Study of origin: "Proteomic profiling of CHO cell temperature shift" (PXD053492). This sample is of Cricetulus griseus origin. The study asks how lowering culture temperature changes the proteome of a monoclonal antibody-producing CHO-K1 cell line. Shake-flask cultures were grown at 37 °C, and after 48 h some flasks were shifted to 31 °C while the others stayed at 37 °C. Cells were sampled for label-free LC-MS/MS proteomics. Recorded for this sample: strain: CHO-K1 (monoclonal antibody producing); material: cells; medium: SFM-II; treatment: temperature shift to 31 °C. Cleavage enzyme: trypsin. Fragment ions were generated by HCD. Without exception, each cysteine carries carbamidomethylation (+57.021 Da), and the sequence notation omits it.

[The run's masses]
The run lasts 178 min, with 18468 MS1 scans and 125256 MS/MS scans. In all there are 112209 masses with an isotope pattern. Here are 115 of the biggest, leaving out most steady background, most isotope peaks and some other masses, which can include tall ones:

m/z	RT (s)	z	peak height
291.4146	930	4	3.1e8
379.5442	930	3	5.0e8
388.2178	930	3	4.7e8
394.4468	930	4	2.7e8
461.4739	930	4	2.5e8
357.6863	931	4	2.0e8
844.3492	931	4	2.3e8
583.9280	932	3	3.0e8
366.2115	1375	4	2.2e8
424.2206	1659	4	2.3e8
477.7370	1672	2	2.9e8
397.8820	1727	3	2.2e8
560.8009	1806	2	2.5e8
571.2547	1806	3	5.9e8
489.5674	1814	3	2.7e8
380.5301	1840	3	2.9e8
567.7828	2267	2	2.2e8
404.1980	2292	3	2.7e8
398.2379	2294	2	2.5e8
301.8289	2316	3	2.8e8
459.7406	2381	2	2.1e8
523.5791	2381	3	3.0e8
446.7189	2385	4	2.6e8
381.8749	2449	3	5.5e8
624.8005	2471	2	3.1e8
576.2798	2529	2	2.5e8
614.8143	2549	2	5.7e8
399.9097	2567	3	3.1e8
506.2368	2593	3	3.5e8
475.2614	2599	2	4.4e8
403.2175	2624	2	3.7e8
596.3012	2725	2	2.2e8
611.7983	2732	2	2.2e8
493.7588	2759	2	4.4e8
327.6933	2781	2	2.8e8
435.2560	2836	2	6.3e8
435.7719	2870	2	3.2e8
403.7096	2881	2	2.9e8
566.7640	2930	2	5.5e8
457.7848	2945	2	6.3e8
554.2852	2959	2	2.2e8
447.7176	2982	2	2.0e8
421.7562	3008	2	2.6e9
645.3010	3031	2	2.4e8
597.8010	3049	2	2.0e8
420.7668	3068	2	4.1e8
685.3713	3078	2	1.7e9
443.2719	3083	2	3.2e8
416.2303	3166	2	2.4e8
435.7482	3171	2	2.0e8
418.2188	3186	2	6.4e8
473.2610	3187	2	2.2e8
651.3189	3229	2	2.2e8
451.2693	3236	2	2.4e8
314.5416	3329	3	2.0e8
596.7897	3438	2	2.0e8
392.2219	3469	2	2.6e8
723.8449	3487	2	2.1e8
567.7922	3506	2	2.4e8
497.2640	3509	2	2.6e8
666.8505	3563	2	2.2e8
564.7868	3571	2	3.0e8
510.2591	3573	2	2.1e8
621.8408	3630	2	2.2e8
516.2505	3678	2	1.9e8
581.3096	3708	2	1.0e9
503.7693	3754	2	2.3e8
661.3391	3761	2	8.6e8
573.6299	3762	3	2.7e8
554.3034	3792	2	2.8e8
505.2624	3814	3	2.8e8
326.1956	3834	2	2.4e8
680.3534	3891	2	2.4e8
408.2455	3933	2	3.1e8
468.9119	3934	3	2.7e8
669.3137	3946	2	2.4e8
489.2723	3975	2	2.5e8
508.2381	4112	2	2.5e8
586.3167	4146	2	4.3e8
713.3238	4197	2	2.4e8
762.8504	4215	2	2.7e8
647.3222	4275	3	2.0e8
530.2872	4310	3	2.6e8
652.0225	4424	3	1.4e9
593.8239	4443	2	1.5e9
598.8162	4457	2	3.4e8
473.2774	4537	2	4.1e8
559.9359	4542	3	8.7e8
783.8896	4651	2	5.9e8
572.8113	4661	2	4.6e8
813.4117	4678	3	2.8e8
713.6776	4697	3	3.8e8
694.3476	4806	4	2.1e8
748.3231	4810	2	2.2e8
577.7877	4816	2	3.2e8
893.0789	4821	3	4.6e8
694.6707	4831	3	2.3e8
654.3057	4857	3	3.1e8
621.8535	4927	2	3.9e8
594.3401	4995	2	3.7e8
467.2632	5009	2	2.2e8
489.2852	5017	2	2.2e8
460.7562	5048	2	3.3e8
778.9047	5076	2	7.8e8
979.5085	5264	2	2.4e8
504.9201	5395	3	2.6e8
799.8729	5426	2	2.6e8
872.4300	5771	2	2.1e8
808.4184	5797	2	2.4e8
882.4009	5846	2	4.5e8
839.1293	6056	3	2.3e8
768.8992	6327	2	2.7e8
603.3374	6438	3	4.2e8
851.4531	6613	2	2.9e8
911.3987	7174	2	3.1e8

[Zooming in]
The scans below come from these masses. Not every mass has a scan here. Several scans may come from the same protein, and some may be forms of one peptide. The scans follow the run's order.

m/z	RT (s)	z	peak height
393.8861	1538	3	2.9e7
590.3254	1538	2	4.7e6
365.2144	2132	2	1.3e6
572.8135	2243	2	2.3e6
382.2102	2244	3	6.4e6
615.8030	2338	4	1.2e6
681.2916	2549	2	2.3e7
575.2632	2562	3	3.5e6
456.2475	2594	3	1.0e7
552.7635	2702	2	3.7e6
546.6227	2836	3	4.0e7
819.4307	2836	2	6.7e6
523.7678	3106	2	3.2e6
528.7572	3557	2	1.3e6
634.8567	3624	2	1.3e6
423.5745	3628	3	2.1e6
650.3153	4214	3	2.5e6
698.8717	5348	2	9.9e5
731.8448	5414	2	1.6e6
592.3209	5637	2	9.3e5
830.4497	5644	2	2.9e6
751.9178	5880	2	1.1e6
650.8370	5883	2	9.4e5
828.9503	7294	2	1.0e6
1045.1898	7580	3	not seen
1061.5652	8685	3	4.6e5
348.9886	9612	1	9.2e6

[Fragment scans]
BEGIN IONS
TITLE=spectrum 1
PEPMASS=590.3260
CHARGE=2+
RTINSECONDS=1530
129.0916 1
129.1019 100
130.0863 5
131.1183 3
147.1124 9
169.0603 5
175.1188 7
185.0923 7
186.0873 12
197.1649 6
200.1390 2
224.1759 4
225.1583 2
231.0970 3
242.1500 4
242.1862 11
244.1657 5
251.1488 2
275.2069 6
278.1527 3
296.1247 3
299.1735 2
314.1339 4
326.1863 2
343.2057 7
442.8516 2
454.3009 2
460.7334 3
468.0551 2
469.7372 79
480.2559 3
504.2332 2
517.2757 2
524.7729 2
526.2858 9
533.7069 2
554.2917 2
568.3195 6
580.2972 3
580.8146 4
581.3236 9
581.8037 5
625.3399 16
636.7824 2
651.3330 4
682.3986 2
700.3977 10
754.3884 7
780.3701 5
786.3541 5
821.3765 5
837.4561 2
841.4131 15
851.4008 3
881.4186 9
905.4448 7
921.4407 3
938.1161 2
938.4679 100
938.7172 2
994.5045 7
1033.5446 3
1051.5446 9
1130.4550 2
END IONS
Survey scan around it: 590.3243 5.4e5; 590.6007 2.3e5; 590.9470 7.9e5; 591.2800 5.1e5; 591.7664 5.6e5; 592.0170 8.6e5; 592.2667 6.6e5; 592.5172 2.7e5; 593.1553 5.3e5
Best hit: KLPSEGPQPAR (confidence 99%)
Fragment assignments:
y1 175.1188
y3 343.2057
y5 568.3195
y6 625.3399
y7 754.3884
y8 841.4131
y9 938.4679
y9^2 469.7372
y10 1051.5446
y10^2 526.2858
b2 242.1862
b8 837.4561
y3-NH3 326.1863
y9-NH3 921.4407
y9-H2O^2 460.7334
y10-H2O 1033.5446
y10-H2O^2 517.2757
b2-H2O 224.1759
b2-NH3 225.1583
precursor-H2O^2 581.3236
internal PS 185.0923
internal PSE-H2O 296.1247
internal PSE 314.1339

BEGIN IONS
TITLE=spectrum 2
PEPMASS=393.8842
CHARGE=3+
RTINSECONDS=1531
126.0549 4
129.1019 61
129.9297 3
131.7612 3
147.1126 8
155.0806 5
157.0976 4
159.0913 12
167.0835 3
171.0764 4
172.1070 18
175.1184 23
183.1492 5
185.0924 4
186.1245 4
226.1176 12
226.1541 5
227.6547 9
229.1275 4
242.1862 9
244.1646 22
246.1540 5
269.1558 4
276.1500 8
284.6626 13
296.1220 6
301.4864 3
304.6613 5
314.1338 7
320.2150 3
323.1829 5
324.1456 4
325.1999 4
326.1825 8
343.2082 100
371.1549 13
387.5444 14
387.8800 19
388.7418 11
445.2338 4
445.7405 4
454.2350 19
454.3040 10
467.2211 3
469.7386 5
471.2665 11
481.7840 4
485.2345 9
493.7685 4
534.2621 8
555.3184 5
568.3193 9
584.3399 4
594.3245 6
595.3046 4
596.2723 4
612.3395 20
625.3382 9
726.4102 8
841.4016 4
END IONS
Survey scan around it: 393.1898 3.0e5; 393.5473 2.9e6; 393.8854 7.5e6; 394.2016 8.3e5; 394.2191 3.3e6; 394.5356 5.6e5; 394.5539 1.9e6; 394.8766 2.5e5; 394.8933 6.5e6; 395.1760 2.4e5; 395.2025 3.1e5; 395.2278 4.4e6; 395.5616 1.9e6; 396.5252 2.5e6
The same neutral mass as scan 1, in a different charge state and at about the same time. Shared peaks include that scan's b2, y1, y3, y5, y6, y8 and y9^2.
Best hit: KLPSEGPQPAR (confidence 99%)
Fragment assignments:
y1 175.1184
y2 246.1540
y3 343.2082
y3^2 172.1070
y4 471.2665
y5 568.3193
y5^2 284.6626
y6 625.3382
y8 841.4016
y9^2 469.7386
b2 242.1862
b5 555.3184
b6 612.3395
y2-NH3 229.1275
y3-H2O 325.1999
y3-NH3 326.1825
y4-NH3 454.2350
y5-NH3^2 276.1500
y6-NH3^2 304.6613
b5-H2O^2 269.1558
b6-H2O 594.3245
b6-NH3 595.3046
a6 584.3399
precursor-H2O^3 387.8800
internal GP 155.0806
internal PS-CO 157.0976
internal PS 185.0924
internal PQ 226.1176
internal PSE-H2O 296.1220
internal PSE 314.1338
internal PSEG 371.1549

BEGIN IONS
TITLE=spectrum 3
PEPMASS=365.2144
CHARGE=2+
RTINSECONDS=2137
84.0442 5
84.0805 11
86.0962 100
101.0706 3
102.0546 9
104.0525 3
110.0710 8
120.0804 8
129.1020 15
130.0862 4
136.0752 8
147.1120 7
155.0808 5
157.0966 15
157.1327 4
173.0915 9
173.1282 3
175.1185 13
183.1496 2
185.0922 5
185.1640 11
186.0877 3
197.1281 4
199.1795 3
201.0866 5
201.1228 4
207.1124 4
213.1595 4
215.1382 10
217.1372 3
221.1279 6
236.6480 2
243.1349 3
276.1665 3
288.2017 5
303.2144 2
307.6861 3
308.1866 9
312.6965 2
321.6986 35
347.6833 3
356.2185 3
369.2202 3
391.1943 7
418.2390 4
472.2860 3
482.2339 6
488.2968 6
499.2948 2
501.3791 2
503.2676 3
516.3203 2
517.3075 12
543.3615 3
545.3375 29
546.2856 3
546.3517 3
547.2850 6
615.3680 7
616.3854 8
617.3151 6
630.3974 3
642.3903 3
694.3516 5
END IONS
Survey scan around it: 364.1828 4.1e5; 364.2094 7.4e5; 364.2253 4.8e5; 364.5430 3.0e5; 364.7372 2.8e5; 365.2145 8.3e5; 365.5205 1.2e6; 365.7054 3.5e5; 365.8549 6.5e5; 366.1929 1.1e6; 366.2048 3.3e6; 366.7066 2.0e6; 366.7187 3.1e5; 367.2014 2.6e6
Best hit: SPGSLIR (confidence 80%)
Fragment assignments:
y1 175.1185
y2 288.2017
y5 545.3375
y6 642.3903
y6^2 321.6986
b2 185.0922
y6-H2O^2 312.6965
a2 157.0966
internal PG 155.0808
internal SL-CO 173.1282
internal SL 201.1228
immonium L/I 86.0962

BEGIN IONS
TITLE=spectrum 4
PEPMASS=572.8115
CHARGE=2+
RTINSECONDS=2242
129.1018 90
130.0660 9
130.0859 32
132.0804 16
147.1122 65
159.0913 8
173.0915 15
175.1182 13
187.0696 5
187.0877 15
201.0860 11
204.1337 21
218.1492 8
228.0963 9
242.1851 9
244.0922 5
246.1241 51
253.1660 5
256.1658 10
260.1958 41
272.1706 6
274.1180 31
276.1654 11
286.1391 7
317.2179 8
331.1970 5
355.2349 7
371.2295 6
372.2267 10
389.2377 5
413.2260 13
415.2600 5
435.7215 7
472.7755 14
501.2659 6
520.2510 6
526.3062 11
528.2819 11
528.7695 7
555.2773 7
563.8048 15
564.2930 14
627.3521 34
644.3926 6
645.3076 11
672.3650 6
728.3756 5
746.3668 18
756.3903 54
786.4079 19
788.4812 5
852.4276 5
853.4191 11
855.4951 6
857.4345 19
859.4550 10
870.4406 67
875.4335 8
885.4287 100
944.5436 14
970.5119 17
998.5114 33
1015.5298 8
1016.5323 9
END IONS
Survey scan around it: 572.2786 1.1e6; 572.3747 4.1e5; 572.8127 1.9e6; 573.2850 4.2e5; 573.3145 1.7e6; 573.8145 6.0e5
Best hit: LREEVEELK (confidence 99%)
Fragment assignments:
y1 147.1122
y2 260.1958
y3 389.2377
y7 875.4335
b6 756.3903
b7 885.4287
b8 998.5114
y1-H2O 129.1018
y1-NH3 130.0859
y2-H2O 242.1851
y3-H2O 371.2295
y6-H2O 728.3756
b2-NH3 253.1660
a7 857.4345
a8 970.5119
precursor-H2O^2 563.8048
Likely also present: SWNETLHTR/2 at m/z 572.28, with y1 175.1182, b2 274.1180, y2 276.1654, y3 413.2260, y4 526.3062, y5 627.3521, y7 870.4406

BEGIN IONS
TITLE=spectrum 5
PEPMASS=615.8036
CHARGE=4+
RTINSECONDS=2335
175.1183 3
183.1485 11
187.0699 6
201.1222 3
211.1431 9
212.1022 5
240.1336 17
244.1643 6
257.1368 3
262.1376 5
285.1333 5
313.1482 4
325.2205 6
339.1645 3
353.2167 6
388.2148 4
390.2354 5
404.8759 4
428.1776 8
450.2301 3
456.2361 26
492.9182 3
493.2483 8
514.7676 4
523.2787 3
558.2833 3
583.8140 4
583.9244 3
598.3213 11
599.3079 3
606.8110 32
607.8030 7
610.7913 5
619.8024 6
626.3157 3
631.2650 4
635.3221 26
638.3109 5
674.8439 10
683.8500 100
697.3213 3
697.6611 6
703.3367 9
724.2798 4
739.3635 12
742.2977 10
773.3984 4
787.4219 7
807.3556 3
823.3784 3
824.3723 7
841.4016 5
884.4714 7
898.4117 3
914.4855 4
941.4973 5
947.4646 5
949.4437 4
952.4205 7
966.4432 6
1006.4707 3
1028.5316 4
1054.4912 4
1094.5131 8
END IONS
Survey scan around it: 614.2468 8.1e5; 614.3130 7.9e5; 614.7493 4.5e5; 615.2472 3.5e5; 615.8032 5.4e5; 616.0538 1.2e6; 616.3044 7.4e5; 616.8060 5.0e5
Best hit: AAPLPNTDGEQPGPSSGPPGKDKDK (confidence 99%)
Fragment assignments:
y2 262.1376
y3 390.2354
y7 787.4219
y8 884.4714
y9 941.4973
y10 1028.5316
y10^2 514.7676
y11^2 558.2833
y12^2 606.8110
y12^3 404.8759
y13^2 635.3221
y14^2 683.8500
y14^3 456.2361
y18^2 898.4117
y21^2 1054.4912
y21^3 703.3367
b3 240.1336
b4 353.2167
b10 966.4432
b11 1094.5131
y13-H2O^2 626.3157
y14-H2O^2 674.8439
y15-NH3^2 739.3635
a4 325.2205
internal PL-CO 183.1485
internal GE 187.0699
internal PL 211.1431
internal PN 212.1022
internal PNT 313.1482
internal PGPS 339.1645
internal PNTD 428.1776
internal PLPNTD 638.3109

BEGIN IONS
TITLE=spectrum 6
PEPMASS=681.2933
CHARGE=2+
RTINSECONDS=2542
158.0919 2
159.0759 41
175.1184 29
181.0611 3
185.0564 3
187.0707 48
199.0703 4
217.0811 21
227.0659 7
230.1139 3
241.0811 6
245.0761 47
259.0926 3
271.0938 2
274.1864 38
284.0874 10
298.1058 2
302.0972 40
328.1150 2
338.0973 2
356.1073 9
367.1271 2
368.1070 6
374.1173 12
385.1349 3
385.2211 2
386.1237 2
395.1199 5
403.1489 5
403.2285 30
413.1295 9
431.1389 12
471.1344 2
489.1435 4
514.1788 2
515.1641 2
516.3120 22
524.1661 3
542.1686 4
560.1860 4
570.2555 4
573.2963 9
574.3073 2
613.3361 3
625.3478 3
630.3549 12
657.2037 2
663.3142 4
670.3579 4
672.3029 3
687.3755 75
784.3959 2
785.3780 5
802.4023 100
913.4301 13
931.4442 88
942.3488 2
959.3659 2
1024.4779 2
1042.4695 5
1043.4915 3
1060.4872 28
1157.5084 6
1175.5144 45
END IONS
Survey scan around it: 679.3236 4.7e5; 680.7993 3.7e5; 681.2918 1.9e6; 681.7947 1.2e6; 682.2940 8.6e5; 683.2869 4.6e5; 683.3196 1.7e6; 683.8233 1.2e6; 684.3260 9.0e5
Best hit: GEDEEDGNLEVR (confidence 99%)
Fragment assignments:
y1 175.1184
y2 274.1864
y3 403.2285
y4 516.3120
y5 630.3549
y6 687.3755
y7 802.4023
y8 931.4442
y9 1060.4872
y10 1175.5144
b2 187.0707
b3 302.0972
b4 431.1389
b5 560.1860
y1-NH3 158.0919
y3-H2O 385.2211
y7-H2O 784.3959
y7-NH3 785.3780
y8-H2O 913.4301
y9-H2O 1042.4695
y10-H2O 1157.5084
b3-H2O 284.0874
b4-H2O 413.1295
b5-H2O 542.1686
b6-H2O 657.2037
a2 159.0759
internal ED-CO 217.0811
internal ED-H2O 227.0659
internal EE-H2O 241.0811
internal ED 245.0761
internal EE 259.0926
internal EDE-H2O 356.1073
internal EDE 374.1173
internal DEED 489.1435

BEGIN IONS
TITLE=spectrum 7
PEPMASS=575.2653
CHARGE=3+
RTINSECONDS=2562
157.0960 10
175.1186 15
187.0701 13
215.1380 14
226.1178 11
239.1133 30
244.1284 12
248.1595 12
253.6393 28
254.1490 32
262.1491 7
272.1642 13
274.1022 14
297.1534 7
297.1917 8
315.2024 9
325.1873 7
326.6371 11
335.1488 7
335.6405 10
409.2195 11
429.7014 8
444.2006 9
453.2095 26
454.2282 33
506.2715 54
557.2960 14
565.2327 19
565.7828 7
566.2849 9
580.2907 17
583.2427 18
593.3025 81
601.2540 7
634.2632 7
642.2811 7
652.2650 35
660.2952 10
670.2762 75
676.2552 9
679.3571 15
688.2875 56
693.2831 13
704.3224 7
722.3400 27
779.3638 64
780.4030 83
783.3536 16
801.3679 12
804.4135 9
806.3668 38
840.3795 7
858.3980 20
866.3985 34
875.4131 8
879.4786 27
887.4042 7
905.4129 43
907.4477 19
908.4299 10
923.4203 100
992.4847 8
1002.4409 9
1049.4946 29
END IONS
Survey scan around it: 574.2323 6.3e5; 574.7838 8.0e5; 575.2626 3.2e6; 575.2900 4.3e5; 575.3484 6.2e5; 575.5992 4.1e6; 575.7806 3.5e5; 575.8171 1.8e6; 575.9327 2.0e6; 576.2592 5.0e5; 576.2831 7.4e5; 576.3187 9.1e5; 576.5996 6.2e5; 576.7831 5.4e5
Best hit: THSTSSSIGSGESPFSR (confidence 99%)
Fragment assignments:
y1 175.1186
y2 262.1491
y3 409.2195
y4 506.2715
y4^2 253.6393
y5 593.3025
y5^2 297.1534
y6 722.3400
y7 779.3638
y8 866.3985
y9 923.4203
b2 239.1133
b6 601.2540
b7 688.2875
b8 801.3679
b9 858.3980
b9^2 429.7014
b11 1002.4409
y6-H2O 704.3224
y9-H2O 905.4129
y9-H2O^2 453.2095
b6-H2O 583.2427
b7-H2O 670.2762
b7-H2O^2 335.6405
b8-H2O 783.3536
b9-H2O 840.3795
a7 660.2952
internal GE 187.0701
internal SGE 274.1022

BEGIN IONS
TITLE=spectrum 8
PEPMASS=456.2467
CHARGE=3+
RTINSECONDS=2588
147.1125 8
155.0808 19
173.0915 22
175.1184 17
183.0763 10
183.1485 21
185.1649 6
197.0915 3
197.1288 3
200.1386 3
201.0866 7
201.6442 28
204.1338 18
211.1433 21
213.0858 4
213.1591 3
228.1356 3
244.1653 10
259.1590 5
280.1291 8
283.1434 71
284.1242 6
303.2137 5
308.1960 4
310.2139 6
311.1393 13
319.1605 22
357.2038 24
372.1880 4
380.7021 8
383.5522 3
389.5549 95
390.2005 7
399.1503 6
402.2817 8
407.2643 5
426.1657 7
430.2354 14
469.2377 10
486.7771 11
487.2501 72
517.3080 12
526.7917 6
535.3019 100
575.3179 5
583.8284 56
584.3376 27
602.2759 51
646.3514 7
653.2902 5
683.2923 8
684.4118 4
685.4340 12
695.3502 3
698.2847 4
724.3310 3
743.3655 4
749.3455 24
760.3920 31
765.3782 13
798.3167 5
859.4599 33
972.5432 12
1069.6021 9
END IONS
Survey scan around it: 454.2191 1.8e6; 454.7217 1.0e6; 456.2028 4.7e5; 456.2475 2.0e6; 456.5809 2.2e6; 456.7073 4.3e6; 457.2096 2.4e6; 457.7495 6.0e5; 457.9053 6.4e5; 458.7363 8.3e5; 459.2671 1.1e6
Best hit: EAPPLVNEDVKR (confidence 99%)
Fragment assignments:
y1 175.1184
y2 303.2137
y3 402.2817
y3^2 201.6442
y4 517.3080
y4^2 259.1590
y5 646.3514
y6 760.3920
y6^2 380.7021
y7 859.4599
y7^2 430.2354
y8 972.5432
y8^2 486.7771
y9 1069.6021
y9^2 535.3019
y9^3 357.2038
y10^2 583.8284
y10^3 389.5549
b2 201.0866
y6-NH3 743.3655
y6-NH3^2 372.1880
y9-NH3^2 526.7917
y10-NH3^2 575.3179
b2-H2O 183.0763
b3-H2O 280.1291
a2 173.0915
internal PPL 308.1960
internal PLV 310.2139
internal PPLV 407.2643

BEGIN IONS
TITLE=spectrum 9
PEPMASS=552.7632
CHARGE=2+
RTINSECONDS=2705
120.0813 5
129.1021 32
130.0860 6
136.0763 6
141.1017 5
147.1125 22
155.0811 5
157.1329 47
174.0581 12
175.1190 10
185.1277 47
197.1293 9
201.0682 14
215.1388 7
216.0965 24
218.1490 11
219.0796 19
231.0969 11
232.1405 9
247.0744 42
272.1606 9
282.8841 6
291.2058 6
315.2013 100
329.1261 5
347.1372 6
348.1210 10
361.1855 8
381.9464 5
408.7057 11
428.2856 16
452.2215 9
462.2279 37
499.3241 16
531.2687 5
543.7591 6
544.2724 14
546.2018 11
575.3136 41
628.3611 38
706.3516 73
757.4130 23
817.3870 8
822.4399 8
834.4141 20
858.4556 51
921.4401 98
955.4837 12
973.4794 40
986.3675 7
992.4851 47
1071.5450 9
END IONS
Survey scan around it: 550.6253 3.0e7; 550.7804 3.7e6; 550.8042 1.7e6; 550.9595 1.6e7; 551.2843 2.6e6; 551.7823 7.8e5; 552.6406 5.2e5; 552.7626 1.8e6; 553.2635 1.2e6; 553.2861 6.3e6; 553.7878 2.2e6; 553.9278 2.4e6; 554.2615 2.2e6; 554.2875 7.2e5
Best hit: MDTEEALPAK (confidence 99%)
Fragment assignments:
y1 147.1125
y2 218.1490
y3 315.2013
y4 428.2856
y5 499.3241
y6 628.3611
y7 757.4130
y8 858.4556
y9 973.4794
b2 247.0744
b3 348.1210
y1-H2O 129.1021
y1-NH3 130.0860
a2 219.0796
precursor-H2O^2 543.7591
Likely also present: IASQMITEGR/2 at m/z 553.29, with y1 175.1190, b2 185.1277, y2 232.1405, b3 272.1606, y4 462.2279, y5 575.3136, y6 706.3516, y7 834.4141, y8 921.4401, y9 992.4851

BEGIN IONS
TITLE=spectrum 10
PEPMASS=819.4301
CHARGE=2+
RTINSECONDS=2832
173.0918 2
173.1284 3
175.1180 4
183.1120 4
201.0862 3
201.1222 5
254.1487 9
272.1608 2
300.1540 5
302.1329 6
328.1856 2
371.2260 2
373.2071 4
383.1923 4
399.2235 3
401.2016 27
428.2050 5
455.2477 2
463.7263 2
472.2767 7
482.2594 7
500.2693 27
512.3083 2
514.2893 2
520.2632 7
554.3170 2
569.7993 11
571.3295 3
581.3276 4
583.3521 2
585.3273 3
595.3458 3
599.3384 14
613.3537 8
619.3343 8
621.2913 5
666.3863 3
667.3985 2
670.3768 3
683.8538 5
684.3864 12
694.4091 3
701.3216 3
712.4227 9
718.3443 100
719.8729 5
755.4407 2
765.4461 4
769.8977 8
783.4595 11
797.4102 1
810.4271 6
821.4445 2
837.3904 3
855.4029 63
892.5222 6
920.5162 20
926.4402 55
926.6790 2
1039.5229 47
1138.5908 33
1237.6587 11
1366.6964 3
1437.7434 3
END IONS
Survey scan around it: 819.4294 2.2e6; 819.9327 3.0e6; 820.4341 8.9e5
Best hit: VTAEVVLAHPGGGSTSR (confidence 99%)
Fragment assignments:
y1 175.1180
y7 621.2913
y8 718.3443
y9 855.4029
y9^2 428.2050
y10 926.4402
y10^2 463.7263
y11 1039.5229
y11^2 520.2632
y12 1138.5908
y12^2 569.7993
y13 1237.6587
y13^2 619.3343
y14 1366.6964
y14^2 683.8538
y15 1437.7434
y16^2 769.8977
b2 201.1222
b3 272.1608
b4 401.2016
b5 500.2693
b6 599.3384
b7 712.4227
b8 783.4595
b9 920.5162
y8-NH3 701.3216
y9-H2O 837.3904
b2-H2O 183.1120
b3-H2O 254.1487
b4-H2O 383.1923
b5-H2O 482.2594
b6-H2O 581.3276
b7-H2O 694.4091
b8-H2O 765.4461
a2 173.1284
a4 373.2071
a5 472.2767
a9 892.5222
precursor-H2O^2 810.4271
internal TA 173.0918
internal AE 201.0862
internal AEV 300.1540
internal TAE 302.1329
internal EVV 328.1856
internal AEVV 399.2235

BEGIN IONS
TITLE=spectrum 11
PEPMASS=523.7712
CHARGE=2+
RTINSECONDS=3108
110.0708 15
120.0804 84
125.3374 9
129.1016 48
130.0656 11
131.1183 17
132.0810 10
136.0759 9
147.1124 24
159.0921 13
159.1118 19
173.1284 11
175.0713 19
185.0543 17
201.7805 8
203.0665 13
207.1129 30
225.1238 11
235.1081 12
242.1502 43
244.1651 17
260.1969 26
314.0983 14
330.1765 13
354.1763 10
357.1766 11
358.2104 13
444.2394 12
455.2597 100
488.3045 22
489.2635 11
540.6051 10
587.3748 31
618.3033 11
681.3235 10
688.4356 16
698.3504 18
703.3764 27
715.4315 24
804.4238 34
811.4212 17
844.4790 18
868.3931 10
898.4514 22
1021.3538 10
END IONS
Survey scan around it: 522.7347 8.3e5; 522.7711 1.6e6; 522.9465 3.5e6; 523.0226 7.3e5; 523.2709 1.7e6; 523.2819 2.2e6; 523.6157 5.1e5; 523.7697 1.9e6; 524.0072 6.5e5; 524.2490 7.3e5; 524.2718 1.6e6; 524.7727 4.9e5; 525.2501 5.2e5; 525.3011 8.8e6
Best hit: DSEQVVELK (confidence 99%)
Fragment assignments:
y1 147.1124
y2 260.1969
y4 488.3045
y5 587.3748
y6 715.4315
y7 844.4790
b2 203.0665
y1-H2O 129.1016
b2-H2O 185.0543
b3-H2O 314.0983
a2 175.0713
internal EQV 357.1766

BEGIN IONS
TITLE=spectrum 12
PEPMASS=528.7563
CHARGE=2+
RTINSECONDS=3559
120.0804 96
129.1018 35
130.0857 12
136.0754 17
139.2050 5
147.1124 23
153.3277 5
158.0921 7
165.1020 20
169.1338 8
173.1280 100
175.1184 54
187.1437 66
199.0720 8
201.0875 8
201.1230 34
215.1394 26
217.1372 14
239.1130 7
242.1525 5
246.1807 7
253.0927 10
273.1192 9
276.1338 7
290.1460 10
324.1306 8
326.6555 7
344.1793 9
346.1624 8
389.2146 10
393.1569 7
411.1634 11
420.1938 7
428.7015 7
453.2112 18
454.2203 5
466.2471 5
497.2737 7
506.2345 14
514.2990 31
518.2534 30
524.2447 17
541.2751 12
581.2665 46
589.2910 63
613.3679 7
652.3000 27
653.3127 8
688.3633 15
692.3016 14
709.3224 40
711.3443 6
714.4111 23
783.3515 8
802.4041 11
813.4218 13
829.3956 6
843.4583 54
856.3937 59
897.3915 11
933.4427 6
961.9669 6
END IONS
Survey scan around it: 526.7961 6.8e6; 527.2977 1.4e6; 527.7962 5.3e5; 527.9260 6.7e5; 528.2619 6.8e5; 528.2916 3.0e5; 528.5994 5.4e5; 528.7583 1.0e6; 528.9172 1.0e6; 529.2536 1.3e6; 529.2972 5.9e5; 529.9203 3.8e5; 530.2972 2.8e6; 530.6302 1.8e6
Best hit: SLFQQYDR (confidence 99%)
Fragment assignments:
y1 175.1184
y2 290.1460
y3 453.2112
y4 581.2665
y5 709.3224
y6 856.3937
y6^2 428.7015
b2 201.1230
y1-NH3 158.0921
y2-NH3 273.1192
y5-NH3 692.3016
y5-H2O^2 346.1624
a2 173.1280
internal FQ 276.1338
immonium F 120.0804
immonium Y 136.0754
Likely also present: DHASIQMNVAEVDR/3 at m/z 528.91, with b2 253.0927, b3 324.1306, y3 389.2146, b4 411.1634, y4 518.2534, b5 524.2447, y5 589.2910, b6 652.3000, y6 688.3633, y7 802.4041, b8 897.3915, y8 933.4427

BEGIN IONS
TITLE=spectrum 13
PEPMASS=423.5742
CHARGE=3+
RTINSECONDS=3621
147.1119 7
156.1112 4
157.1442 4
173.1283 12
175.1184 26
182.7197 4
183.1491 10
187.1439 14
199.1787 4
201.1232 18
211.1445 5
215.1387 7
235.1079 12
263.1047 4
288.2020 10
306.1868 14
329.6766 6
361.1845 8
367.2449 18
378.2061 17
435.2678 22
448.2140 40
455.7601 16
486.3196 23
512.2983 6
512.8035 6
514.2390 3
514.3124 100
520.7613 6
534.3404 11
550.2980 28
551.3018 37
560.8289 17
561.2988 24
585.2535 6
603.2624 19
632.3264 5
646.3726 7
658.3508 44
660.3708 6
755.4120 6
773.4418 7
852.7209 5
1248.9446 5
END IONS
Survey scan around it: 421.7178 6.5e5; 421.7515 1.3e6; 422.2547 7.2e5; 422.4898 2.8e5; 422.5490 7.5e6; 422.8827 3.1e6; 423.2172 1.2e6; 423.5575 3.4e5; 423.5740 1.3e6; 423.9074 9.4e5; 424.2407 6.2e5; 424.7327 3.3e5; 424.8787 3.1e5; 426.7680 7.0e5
Best hit: RPIFPPLSGER (confidence 99%)
Fragment assignments:
y1 175.1184
y3 361.1845
y4 448.2140
y5 561.2988
y6 658.3508
y6^2 329.6766
y7^2 378.2061
b3 367.2449
b4 514.3124
b5^2 306.1868
a4 486.3196
internal LS-CO 173.1283
internal PI-CO 183.1491
internal LS 201.1232
internal PI 211.1445

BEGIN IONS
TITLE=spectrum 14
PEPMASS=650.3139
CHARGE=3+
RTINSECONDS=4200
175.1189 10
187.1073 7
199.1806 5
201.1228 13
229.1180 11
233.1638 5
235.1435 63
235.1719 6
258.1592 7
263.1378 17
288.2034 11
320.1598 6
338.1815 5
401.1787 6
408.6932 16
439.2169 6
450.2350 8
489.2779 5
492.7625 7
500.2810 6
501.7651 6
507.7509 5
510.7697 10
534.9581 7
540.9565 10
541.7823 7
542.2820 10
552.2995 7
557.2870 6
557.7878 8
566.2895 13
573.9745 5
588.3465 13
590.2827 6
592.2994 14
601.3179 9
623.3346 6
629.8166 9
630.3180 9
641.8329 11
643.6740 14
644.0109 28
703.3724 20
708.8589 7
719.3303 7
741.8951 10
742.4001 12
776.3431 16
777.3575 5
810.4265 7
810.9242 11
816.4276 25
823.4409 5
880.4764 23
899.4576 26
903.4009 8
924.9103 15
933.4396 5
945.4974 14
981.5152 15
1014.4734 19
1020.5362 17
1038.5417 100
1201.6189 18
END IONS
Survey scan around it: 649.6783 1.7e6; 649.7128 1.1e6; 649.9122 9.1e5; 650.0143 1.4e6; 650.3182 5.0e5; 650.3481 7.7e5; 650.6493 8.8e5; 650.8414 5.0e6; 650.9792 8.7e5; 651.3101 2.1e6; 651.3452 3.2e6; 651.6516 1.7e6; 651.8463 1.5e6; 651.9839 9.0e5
Best hit: no peptide assigned

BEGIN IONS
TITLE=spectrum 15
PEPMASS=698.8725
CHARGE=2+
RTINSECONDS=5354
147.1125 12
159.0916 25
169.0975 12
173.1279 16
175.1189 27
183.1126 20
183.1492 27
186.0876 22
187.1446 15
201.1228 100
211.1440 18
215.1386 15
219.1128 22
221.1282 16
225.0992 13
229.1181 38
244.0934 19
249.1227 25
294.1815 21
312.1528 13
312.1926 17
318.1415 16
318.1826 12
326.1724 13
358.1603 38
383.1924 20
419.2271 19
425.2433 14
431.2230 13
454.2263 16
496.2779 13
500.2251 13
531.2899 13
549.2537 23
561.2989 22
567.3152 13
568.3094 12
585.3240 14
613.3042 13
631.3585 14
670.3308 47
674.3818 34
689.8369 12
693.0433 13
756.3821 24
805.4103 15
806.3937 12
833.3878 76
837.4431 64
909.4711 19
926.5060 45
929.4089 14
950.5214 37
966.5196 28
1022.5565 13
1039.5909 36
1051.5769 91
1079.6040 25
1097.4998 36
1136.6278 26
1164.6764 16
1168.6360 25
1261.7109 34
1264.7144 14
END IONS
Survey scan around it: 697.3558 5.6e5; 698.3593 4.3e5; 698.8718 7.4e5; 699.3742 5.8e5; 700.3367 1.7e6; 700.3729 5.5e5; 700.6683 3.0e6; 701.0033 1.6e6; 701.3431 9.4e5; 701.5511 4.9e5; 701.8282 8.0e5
Best hit: DLEIERPILGQN (confidence 99%)
Fragment assignments:
y3 318.1415
y4 431.2230
y8 926.5060
y9 1039.5909
y10 1168.6360
b2 229.1181
b3 358.1603
b6 756.3821
b8 966.5196
b9 1079.6040
b10 1136.6278
y2-NH3 244.0934
y8-NH3 909.4711
y9-NH3 1022.5565
a2 201.1228

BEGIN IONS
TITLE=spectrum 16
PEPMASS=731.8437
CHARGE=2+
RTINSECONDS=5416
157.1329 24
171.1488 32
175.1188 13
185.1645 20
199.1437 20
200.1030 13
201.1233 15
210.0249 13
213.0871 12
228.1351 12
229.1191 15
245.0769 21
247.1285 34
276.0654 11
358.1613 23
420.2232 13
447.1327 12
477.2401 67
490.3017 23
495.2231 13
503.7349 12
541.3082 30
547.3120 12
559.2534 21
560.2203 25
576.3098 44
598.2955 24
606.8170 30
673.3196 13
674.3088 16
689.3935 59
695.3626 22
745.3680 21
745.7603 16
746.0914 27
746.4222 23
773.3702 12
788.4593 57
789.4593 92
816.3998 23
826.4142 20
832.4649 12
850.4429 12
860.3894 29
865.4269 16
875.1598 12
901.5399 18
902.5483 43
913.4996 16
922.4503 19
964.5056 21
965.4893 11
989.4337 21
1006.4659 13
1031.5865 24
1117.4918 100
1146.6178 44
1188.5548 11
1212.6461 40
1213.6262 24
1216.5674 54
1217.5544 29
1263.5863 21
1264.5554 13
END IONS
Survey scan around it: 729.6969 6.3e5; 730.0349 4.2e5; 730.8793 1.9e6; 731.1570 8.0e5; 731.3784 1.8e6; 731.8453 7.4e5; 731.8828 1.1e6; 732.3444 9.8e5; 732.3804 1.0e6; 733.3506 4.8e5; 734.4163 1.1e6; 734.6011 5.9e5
Best hit: FVDHVFDEQVID (confidence 99%)
Fragment assignments:
y2 247.1285
b5 598.2955
b6 745.3680
b7 860.3894
b8 989.4337
b8^2 495.2231
b9 1117.4918
b9^2 559.2534
b10 1216.5674
y2-H2O 229.1191

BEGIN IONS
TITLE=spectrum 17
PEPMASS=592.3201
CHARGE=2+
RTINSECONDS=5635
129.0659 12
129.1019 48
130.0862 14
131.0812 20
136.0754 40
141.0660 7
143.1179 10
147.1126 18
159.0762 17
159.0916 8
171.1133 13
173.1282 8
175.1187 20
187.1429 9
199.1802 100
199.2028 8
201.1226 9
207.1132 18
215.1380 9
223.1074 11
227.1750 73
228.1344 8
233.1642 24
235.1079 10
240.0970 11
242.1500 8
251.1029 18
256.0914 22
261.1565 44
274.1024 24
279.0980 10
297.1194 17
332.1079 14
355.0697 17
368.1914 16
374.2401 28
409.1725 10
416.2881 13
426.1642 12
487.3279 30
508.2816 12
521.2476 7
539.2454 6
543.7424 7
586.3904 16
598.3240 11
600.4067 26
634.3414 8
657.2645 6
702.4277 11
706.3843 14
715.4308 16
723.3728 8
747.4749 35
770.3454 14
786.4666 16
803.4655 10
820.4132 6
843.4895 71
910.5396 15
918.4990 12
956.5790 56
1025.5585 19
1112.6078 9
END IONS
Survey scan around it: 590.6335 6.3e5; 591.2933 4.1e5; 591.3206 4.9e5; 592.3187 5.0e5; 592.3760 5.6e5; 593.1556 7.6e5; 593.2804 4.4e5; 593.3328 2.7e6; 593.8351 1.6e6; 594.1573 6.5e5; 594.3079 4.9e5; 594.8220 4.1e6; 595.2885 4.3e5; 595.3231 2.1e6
Best hit: ASDYFLLLNK (confidence 99%)
Fragment assignments:
y1 147.1126
y2 261.1565
y3 374.2401
y4 487.3279
y5 600.4067
y6 747.4749
y7 910.5396
y8 1025.5585
y9 1112.6078
b2 159.0762
b3 274.1024
y1-H2O 129.1019
y1-NH3 130.0862
b2-H2O 141.0660
b3-H2O 256.0914
a2 131.0812
internal DYF 426.1642
internal DYFL 539.2454
immonium Y 136.0754

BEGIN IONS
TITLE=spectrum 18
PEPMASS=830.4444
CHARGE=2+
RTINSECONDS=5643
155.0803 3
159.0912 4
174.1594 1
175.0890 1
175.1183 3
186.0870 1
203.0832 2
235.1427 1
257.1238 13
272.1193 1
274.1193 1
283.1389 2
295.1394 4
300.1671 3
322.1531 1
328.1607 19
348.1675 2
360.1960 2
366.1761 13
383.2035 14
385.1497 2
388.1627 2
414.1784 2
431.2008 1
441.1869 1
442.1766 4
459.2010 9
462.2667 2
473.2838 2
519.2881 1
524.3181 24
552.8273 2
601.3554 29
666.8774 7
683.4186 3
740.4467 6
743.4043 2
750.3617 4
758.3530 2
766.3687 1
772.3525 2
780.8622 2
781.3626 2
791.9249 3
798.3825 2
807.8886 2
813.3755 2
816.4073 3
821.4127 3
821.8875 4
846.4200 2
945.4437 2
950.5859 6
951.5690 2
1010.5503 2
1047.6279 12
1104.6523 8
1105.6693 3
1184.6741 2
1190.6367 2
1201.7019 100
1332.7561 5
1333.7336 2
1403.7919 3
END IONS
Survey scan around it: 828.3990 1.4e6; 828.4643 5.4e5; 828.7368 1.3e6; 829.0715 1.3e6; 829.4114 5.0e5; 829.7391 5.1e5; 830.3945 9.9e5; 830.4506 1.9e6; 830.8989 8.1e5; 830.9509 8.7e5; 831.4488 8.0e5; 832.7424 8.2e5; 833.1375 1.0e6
Best hit: AGQAMPGPPLGPILGQR (confidence 90%)
Fragment assignments:
y1 175.1183
y3 360.1960
y4 473.2838
y6 683.4186
y7 740.4467
y9 950.5859
y10 1047.6279
y10^2 524.3181
y11 1104.6523
y11^2 552.8273
y12 1201.7019
y12^2 601.3554
y13 1332.7561
y13^2 666.8774
y14 1403.7919
b3 257.1238
b4 328.1607
b5 459.2010
y12-NH3 1184.6741
b5-H2O 441.1869
b5-NH3 442.1766
a4 300.1671
internal PG 155.0803
internal AM-CO 175.0890
internal GQ 186.0870
internal AM 203.0832
internal GQAM 388.1627
internal PGPPL 462.2667
internal PGPPLG 519.2881

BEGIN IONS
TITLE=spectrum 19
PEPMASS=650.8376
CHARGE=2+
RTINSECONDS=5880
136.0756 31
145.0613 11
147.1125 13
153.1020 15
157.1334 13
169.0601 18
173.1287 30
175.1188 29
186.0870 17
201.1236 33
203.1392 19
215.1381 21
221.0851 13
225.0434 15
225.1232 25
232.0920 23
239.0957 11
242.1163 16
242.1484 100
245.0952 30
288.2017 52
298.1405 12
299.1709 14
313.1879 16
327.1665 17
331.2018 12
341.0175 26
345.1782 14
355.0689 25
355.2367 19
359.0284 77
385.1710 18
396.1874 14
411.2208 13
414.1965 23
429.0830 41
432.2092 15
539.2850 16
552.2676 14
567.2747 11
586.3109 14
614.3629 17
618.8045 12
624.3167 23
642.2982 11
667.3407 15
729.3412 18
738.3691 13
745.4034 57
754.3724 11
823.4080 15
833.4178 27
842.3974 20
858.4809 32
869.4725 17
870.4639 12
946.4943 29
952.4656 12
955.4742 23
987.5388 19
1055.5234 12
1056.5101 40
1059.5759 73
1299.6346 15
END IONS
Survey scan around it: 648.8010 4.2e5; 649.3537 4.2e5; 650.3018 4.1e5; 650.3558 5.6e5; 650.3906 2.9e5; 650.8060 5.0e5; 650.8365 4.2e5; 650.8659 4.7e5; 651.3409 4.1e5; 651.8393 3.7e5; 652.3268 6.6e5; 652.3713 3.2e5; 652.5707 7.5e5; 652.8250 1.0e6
Best hit: SGSISPAELQQAL (confidence 90%)
Fragment assignments:
y2 203.1392
y3 331.2018
y8 869.4725
b2 145.0613
b3 232.0920
b4 345.1782
b5 432.2092
b8 729.3412
y3-H2O 313.1879
b4-H2O 327.1665
b5-H2O 414.1965
b10-H2O 952.4656

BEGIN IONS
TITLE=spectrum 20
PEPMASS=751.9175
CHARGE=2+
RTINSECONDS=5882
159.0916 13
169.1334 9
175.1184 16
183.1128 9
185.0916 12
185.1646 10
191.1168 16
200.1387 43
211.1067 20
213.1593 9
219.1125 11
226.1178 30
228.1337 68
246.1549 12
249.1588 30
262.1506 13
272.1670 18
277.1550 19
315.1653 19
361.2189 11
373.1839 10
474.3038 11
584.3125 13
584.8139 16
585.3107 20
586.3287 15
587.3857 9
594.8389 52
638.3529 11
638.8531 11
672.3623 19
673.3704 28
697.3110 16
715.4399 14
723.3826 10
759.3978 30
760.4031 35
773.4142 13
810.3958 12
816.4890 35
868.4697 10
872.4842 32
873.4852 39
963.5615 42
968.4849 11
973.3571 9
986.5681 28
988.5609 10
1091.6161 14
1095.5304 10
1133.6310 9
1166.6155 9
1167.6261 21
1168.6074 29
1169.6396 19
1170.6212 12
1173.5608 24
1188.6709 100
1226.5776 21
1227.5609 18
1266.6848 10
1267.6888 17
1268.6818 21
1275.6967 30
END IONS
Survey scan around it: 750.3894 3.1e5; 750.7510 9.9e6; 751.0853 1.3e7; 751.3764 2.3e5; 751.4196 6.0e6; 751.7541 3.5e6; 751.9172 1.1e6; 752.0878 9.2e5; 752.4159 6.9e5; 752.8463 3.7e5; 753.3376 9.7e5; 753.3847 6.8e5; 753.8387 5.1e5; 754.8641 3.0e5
Best hit: NLSPQFTQLLVSR (confidence 99%)
Fragment assignments:
y1 175.1184
y2 262.1506
y3 361.2189
y4 474.3038
y5 587.3857
y6 715.4399
y7 816.4890
y8 963.5615
y9 1091.6161
y10 1188.6709
y10^2 594.8389
y11 1275.6967
y11^2 638.3529
b2 228.1337
b3 315.1653
y10-NH3^2 586.3287
b2-NH3 211.1067
a2 200.1387
internal PQF 373.1839
y11^2 M+1 638.8531

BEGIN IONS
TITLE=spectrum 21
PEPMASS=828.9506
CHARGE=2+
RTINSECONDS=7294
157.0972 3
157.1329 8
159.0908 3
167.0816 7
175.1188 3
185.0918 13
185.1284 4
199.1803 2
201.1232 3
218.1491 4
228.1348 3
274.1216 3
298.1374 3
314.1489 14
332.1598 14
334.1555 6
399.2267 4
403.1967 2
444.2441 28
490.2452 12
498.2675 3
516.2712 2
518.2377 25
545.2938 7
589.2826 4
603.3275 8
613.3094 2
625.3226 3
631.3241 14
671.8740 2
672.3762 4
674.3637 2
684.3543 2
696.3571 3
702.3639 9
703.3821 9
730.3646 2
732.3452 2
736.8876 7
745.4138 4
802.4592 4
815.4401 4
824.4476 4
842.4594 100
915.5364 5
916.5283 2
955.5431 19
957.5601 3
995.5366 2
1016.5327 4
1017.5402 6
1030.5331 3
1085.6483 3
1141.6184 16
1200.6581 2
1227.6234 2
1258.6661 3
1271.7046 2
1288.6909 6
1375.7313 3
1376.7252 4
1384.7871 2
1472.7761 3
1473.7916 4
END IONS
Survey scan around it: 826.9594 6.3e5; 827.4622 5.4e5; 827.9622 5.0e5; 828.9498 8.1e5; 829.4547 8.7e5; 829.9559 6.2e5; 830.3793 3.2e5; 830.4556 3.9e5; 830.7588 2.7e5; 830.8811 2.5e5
Best hit: ALPSFWIPSLTPEAK (confidence 99%)
Fragment assignments:
y2 218.1491
y4 444.2441
y5 545.2938
y7 745.4138
y8 842.4594
y9 955.5431
y10 1141.6184
y11 1288.6909
y12 1375.7313
y13 1472.7761
y13^2 736.8876
b2 185.1284
b6 702.3639
b7 815.4401
y2-NH3 201.1232
y8-H2O 824.4476
b5-H2O 498.2675
b6-H2O 684.3543
a2 157.1329
a6 674.3637
internal PS-CO 157.0972
internal PS-H2O 167.0816
internal PS 185.0918
internal PEA 298.1374
internal PSF-H2O 314.1489
internal PSF 332.1598
internal FW 334.1555
internal PSFW 518.2377
internal PSFWI 631.3241
immonium W 159.0908
y12 M+1 1376.7252
y13 M+1 1473.7916

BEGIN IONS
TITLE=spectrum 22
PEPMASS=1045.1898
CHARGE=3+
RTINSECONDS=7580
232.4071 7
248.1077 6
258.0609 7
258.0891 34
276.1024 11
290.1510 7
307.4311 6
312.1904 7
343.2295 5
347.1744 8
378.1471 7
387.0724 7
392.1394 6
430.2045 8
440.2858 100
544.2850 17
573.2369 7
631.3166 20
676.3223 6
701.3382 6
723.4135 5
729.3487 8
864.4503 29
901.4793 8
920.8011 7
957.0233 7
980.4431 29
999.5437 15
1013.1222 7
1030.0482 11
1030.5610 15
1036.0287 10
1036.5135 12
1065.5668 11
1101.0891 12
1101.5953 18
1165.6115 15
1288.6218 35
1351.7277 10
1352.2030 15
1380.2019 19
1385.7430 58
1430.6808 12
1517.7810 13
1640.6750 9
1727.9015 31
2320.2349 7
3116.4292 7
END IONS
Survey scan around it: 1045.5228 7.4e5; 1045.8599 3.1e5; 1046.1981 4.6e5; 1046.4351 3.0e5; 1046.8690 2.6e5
Best hit: GSMVGPFQEAAFALPISGMDKPVFTDPPVK (confidence 90%)
Fragment assignments:
y3 343.2295
y4 440.2858
y9 999.5437
y14 1517.7810
y16 1727.9015
y16^2 864.4503
y19^2 1030.0482
y20^2 1065.5668
y21^2 1101.0891
y22^2 1165.6115
y26^2 1380.2019
b3 276.1024
b7 676.3223
b3-H2O 258.0891
a3 248.1077
internal AAF 290.1510
internal GPFQ 430.2045
y21^2 M+1 1101.5953

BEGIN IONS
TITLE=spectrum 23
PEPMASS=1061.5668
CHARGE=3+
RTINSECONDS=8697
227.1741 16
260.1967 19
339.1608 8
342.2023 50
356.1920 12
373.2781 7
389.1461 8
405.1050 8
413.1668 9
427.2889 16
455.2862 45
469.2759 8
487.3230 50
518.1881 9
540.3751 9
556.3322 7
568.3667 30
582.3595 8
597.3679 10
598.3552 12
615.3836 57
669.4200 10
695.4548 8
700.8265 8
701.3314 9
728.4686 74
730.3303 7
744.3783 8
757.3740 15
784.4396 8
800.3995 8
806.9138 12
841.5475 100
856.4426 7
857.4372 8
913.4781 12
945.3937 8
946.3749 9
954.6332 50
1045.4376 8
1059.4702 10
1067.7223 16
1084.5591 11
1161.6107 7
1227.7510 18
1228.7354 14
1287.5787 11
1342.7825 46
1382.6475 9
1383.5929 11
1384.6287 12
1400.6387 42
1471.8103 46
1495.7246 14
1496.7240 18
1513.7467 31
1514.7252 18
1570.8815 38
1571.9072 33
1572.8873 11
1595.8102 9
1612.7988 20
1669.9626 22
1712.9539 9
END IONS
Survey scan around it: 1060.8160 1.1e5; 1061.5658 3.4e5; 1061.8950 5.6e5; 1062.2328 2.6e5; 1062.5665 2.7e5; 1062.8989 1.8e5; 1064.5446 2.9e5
Best hit: LLDIITDEGNSDGGIVVEDCLILLQNLLK (confidence 99%)
Fragment assignments:
y2 260.1967
y3 373.2781
y4 487.3230
y5 615.3836
y6 728.4686
y7 841.5475
y8 954.6332
y9 1067.7223
y10 1227.7510
y11 1342.7825
y12 1471.8103
y13 1570.8815
y14 1669.9626
b2 227.1741
b3 342.2023
b4 455.2862
b5 568.3667
b6 669.4200
b7 784.4396
b8 913.4781
b10 1084.5591
b14 1400.6387
b15 1513.7467
b16 1612.7988
y5-NH3 598.3552
b14-H2O 1382.6475
b15-H2O 1495.7246
b15-NH3 1496.7240
b16-NH3 1595.8102
a4 427.2889
a5 540.3751
internal LQN 356.1920
internal DCL 389.1461
internal EDC 405.1050
internal LLQN 469.2759
internal EDCL 518.1881

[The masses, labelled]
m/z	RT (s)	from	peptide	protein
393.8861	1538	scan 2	KLPSEGPQPAR	Blvrb
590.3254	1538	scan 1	KLPSEGPQPAR	Blvrb
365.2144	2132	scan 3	SPGSLIR (uncertain)	Galnt2, if the peptide is right
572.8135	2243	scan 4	LREEVEELK	Uso1
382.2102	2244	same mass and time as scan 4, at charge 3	LREEVEELK	Uso1
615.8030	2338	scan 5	AAPLPNTDGEQPGPSSGPPGKDKDK	Nosip
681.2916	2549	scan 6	GEDEEDGNLEVR	Rpn1
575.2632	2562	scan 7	THSTSSSIGSGESPFSR	Protein NDRG3 (A0A9J7G7Z1)
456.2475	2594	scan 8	EAPPLVNEDVKR	Rpn1
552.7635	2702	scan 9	MDTEEALPAK	Pno1
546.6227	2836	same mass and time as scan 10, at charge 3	VTAEVVLAHPGGGSTSR	Rpn1
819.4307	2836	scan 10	VTAEVVLAHPGGGSTSR	Rpn1
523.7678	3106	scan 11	DSEQVVELK	Uso1
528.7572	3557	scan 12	SLFQQYDR	Pef1
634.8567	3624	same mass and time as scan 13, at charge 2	RPIFPPLSGER	Pno1
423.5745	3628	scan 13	RPIFPPLSGER	Pno1
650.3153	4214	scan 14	not assigned	-
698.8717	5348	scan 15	DLEIERPILGQN	Protein NDRG3 (A0A9J7G7Z1)
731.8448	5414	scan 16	FVDHVFDEQVID	Rpn1
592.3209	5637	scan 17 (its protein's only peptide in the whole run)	ASDYFLLLNK	Rp2 (rests on one peptide)
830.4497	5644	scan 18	AGQAMPGPPLGPILGQR	Mrpl11
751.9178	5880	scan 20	NLSPQFTQLLVSR	Pef1
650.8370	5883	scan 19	SGSISPAELQQAL	Pef1
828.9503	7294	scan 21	ALPSFWIPSLTPEAK	Nosip
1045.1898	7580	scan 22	GSMVGPFQEAAFALPISGMDKPVFTDPPVK	Pin4
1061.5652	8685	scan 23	LLDIITDEGNSDGGIVVEDCLILLQNLLK	Uso1
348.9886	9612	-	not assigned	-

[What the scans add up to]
- Scans 4, 11 and 23: 3 peptides of General vesicular transport factor p115 (Uso1, A0A9J7F096). These scans cover residues 213-241, 742-750 and 790-798 of its 966 residues.
- Scans 5 and 21: 2 peptides of Nitric oxide synthase-interacting protein (Nosip, G3ILN4). These scans cover residues 133-172 of its 301 residues.
- Scans 6, 8, 10 and 16: 4 peptides of Dolichyl-diphosphooligosaccharide--protein glycosyltransferase subunit 1 (Rpn1, G3HID0). These scans cover residues 29-40, 51-67, 92-103 and 357-368 of its 609 residues.
- Scans 7 and 15: 2 peptides of Protein NDRG3 (LOC100754366, A0A9J7G7Z1). These scans cover residues 234-245 and 329-345 of its 375 residues.
- Scans 9 and 13: 2 peptides of RNA-binding protein PNO1 (Pno1, A0A8C2QEG5). These scans cover residues 46-66 of its 251 residues.
- Scans 12, 19 and 20: 3 peptides of Peflin (Pef1, A0A9J7FEH8). These scans cover residues 196-203, 206-218 and 224-236 of its 292 residues.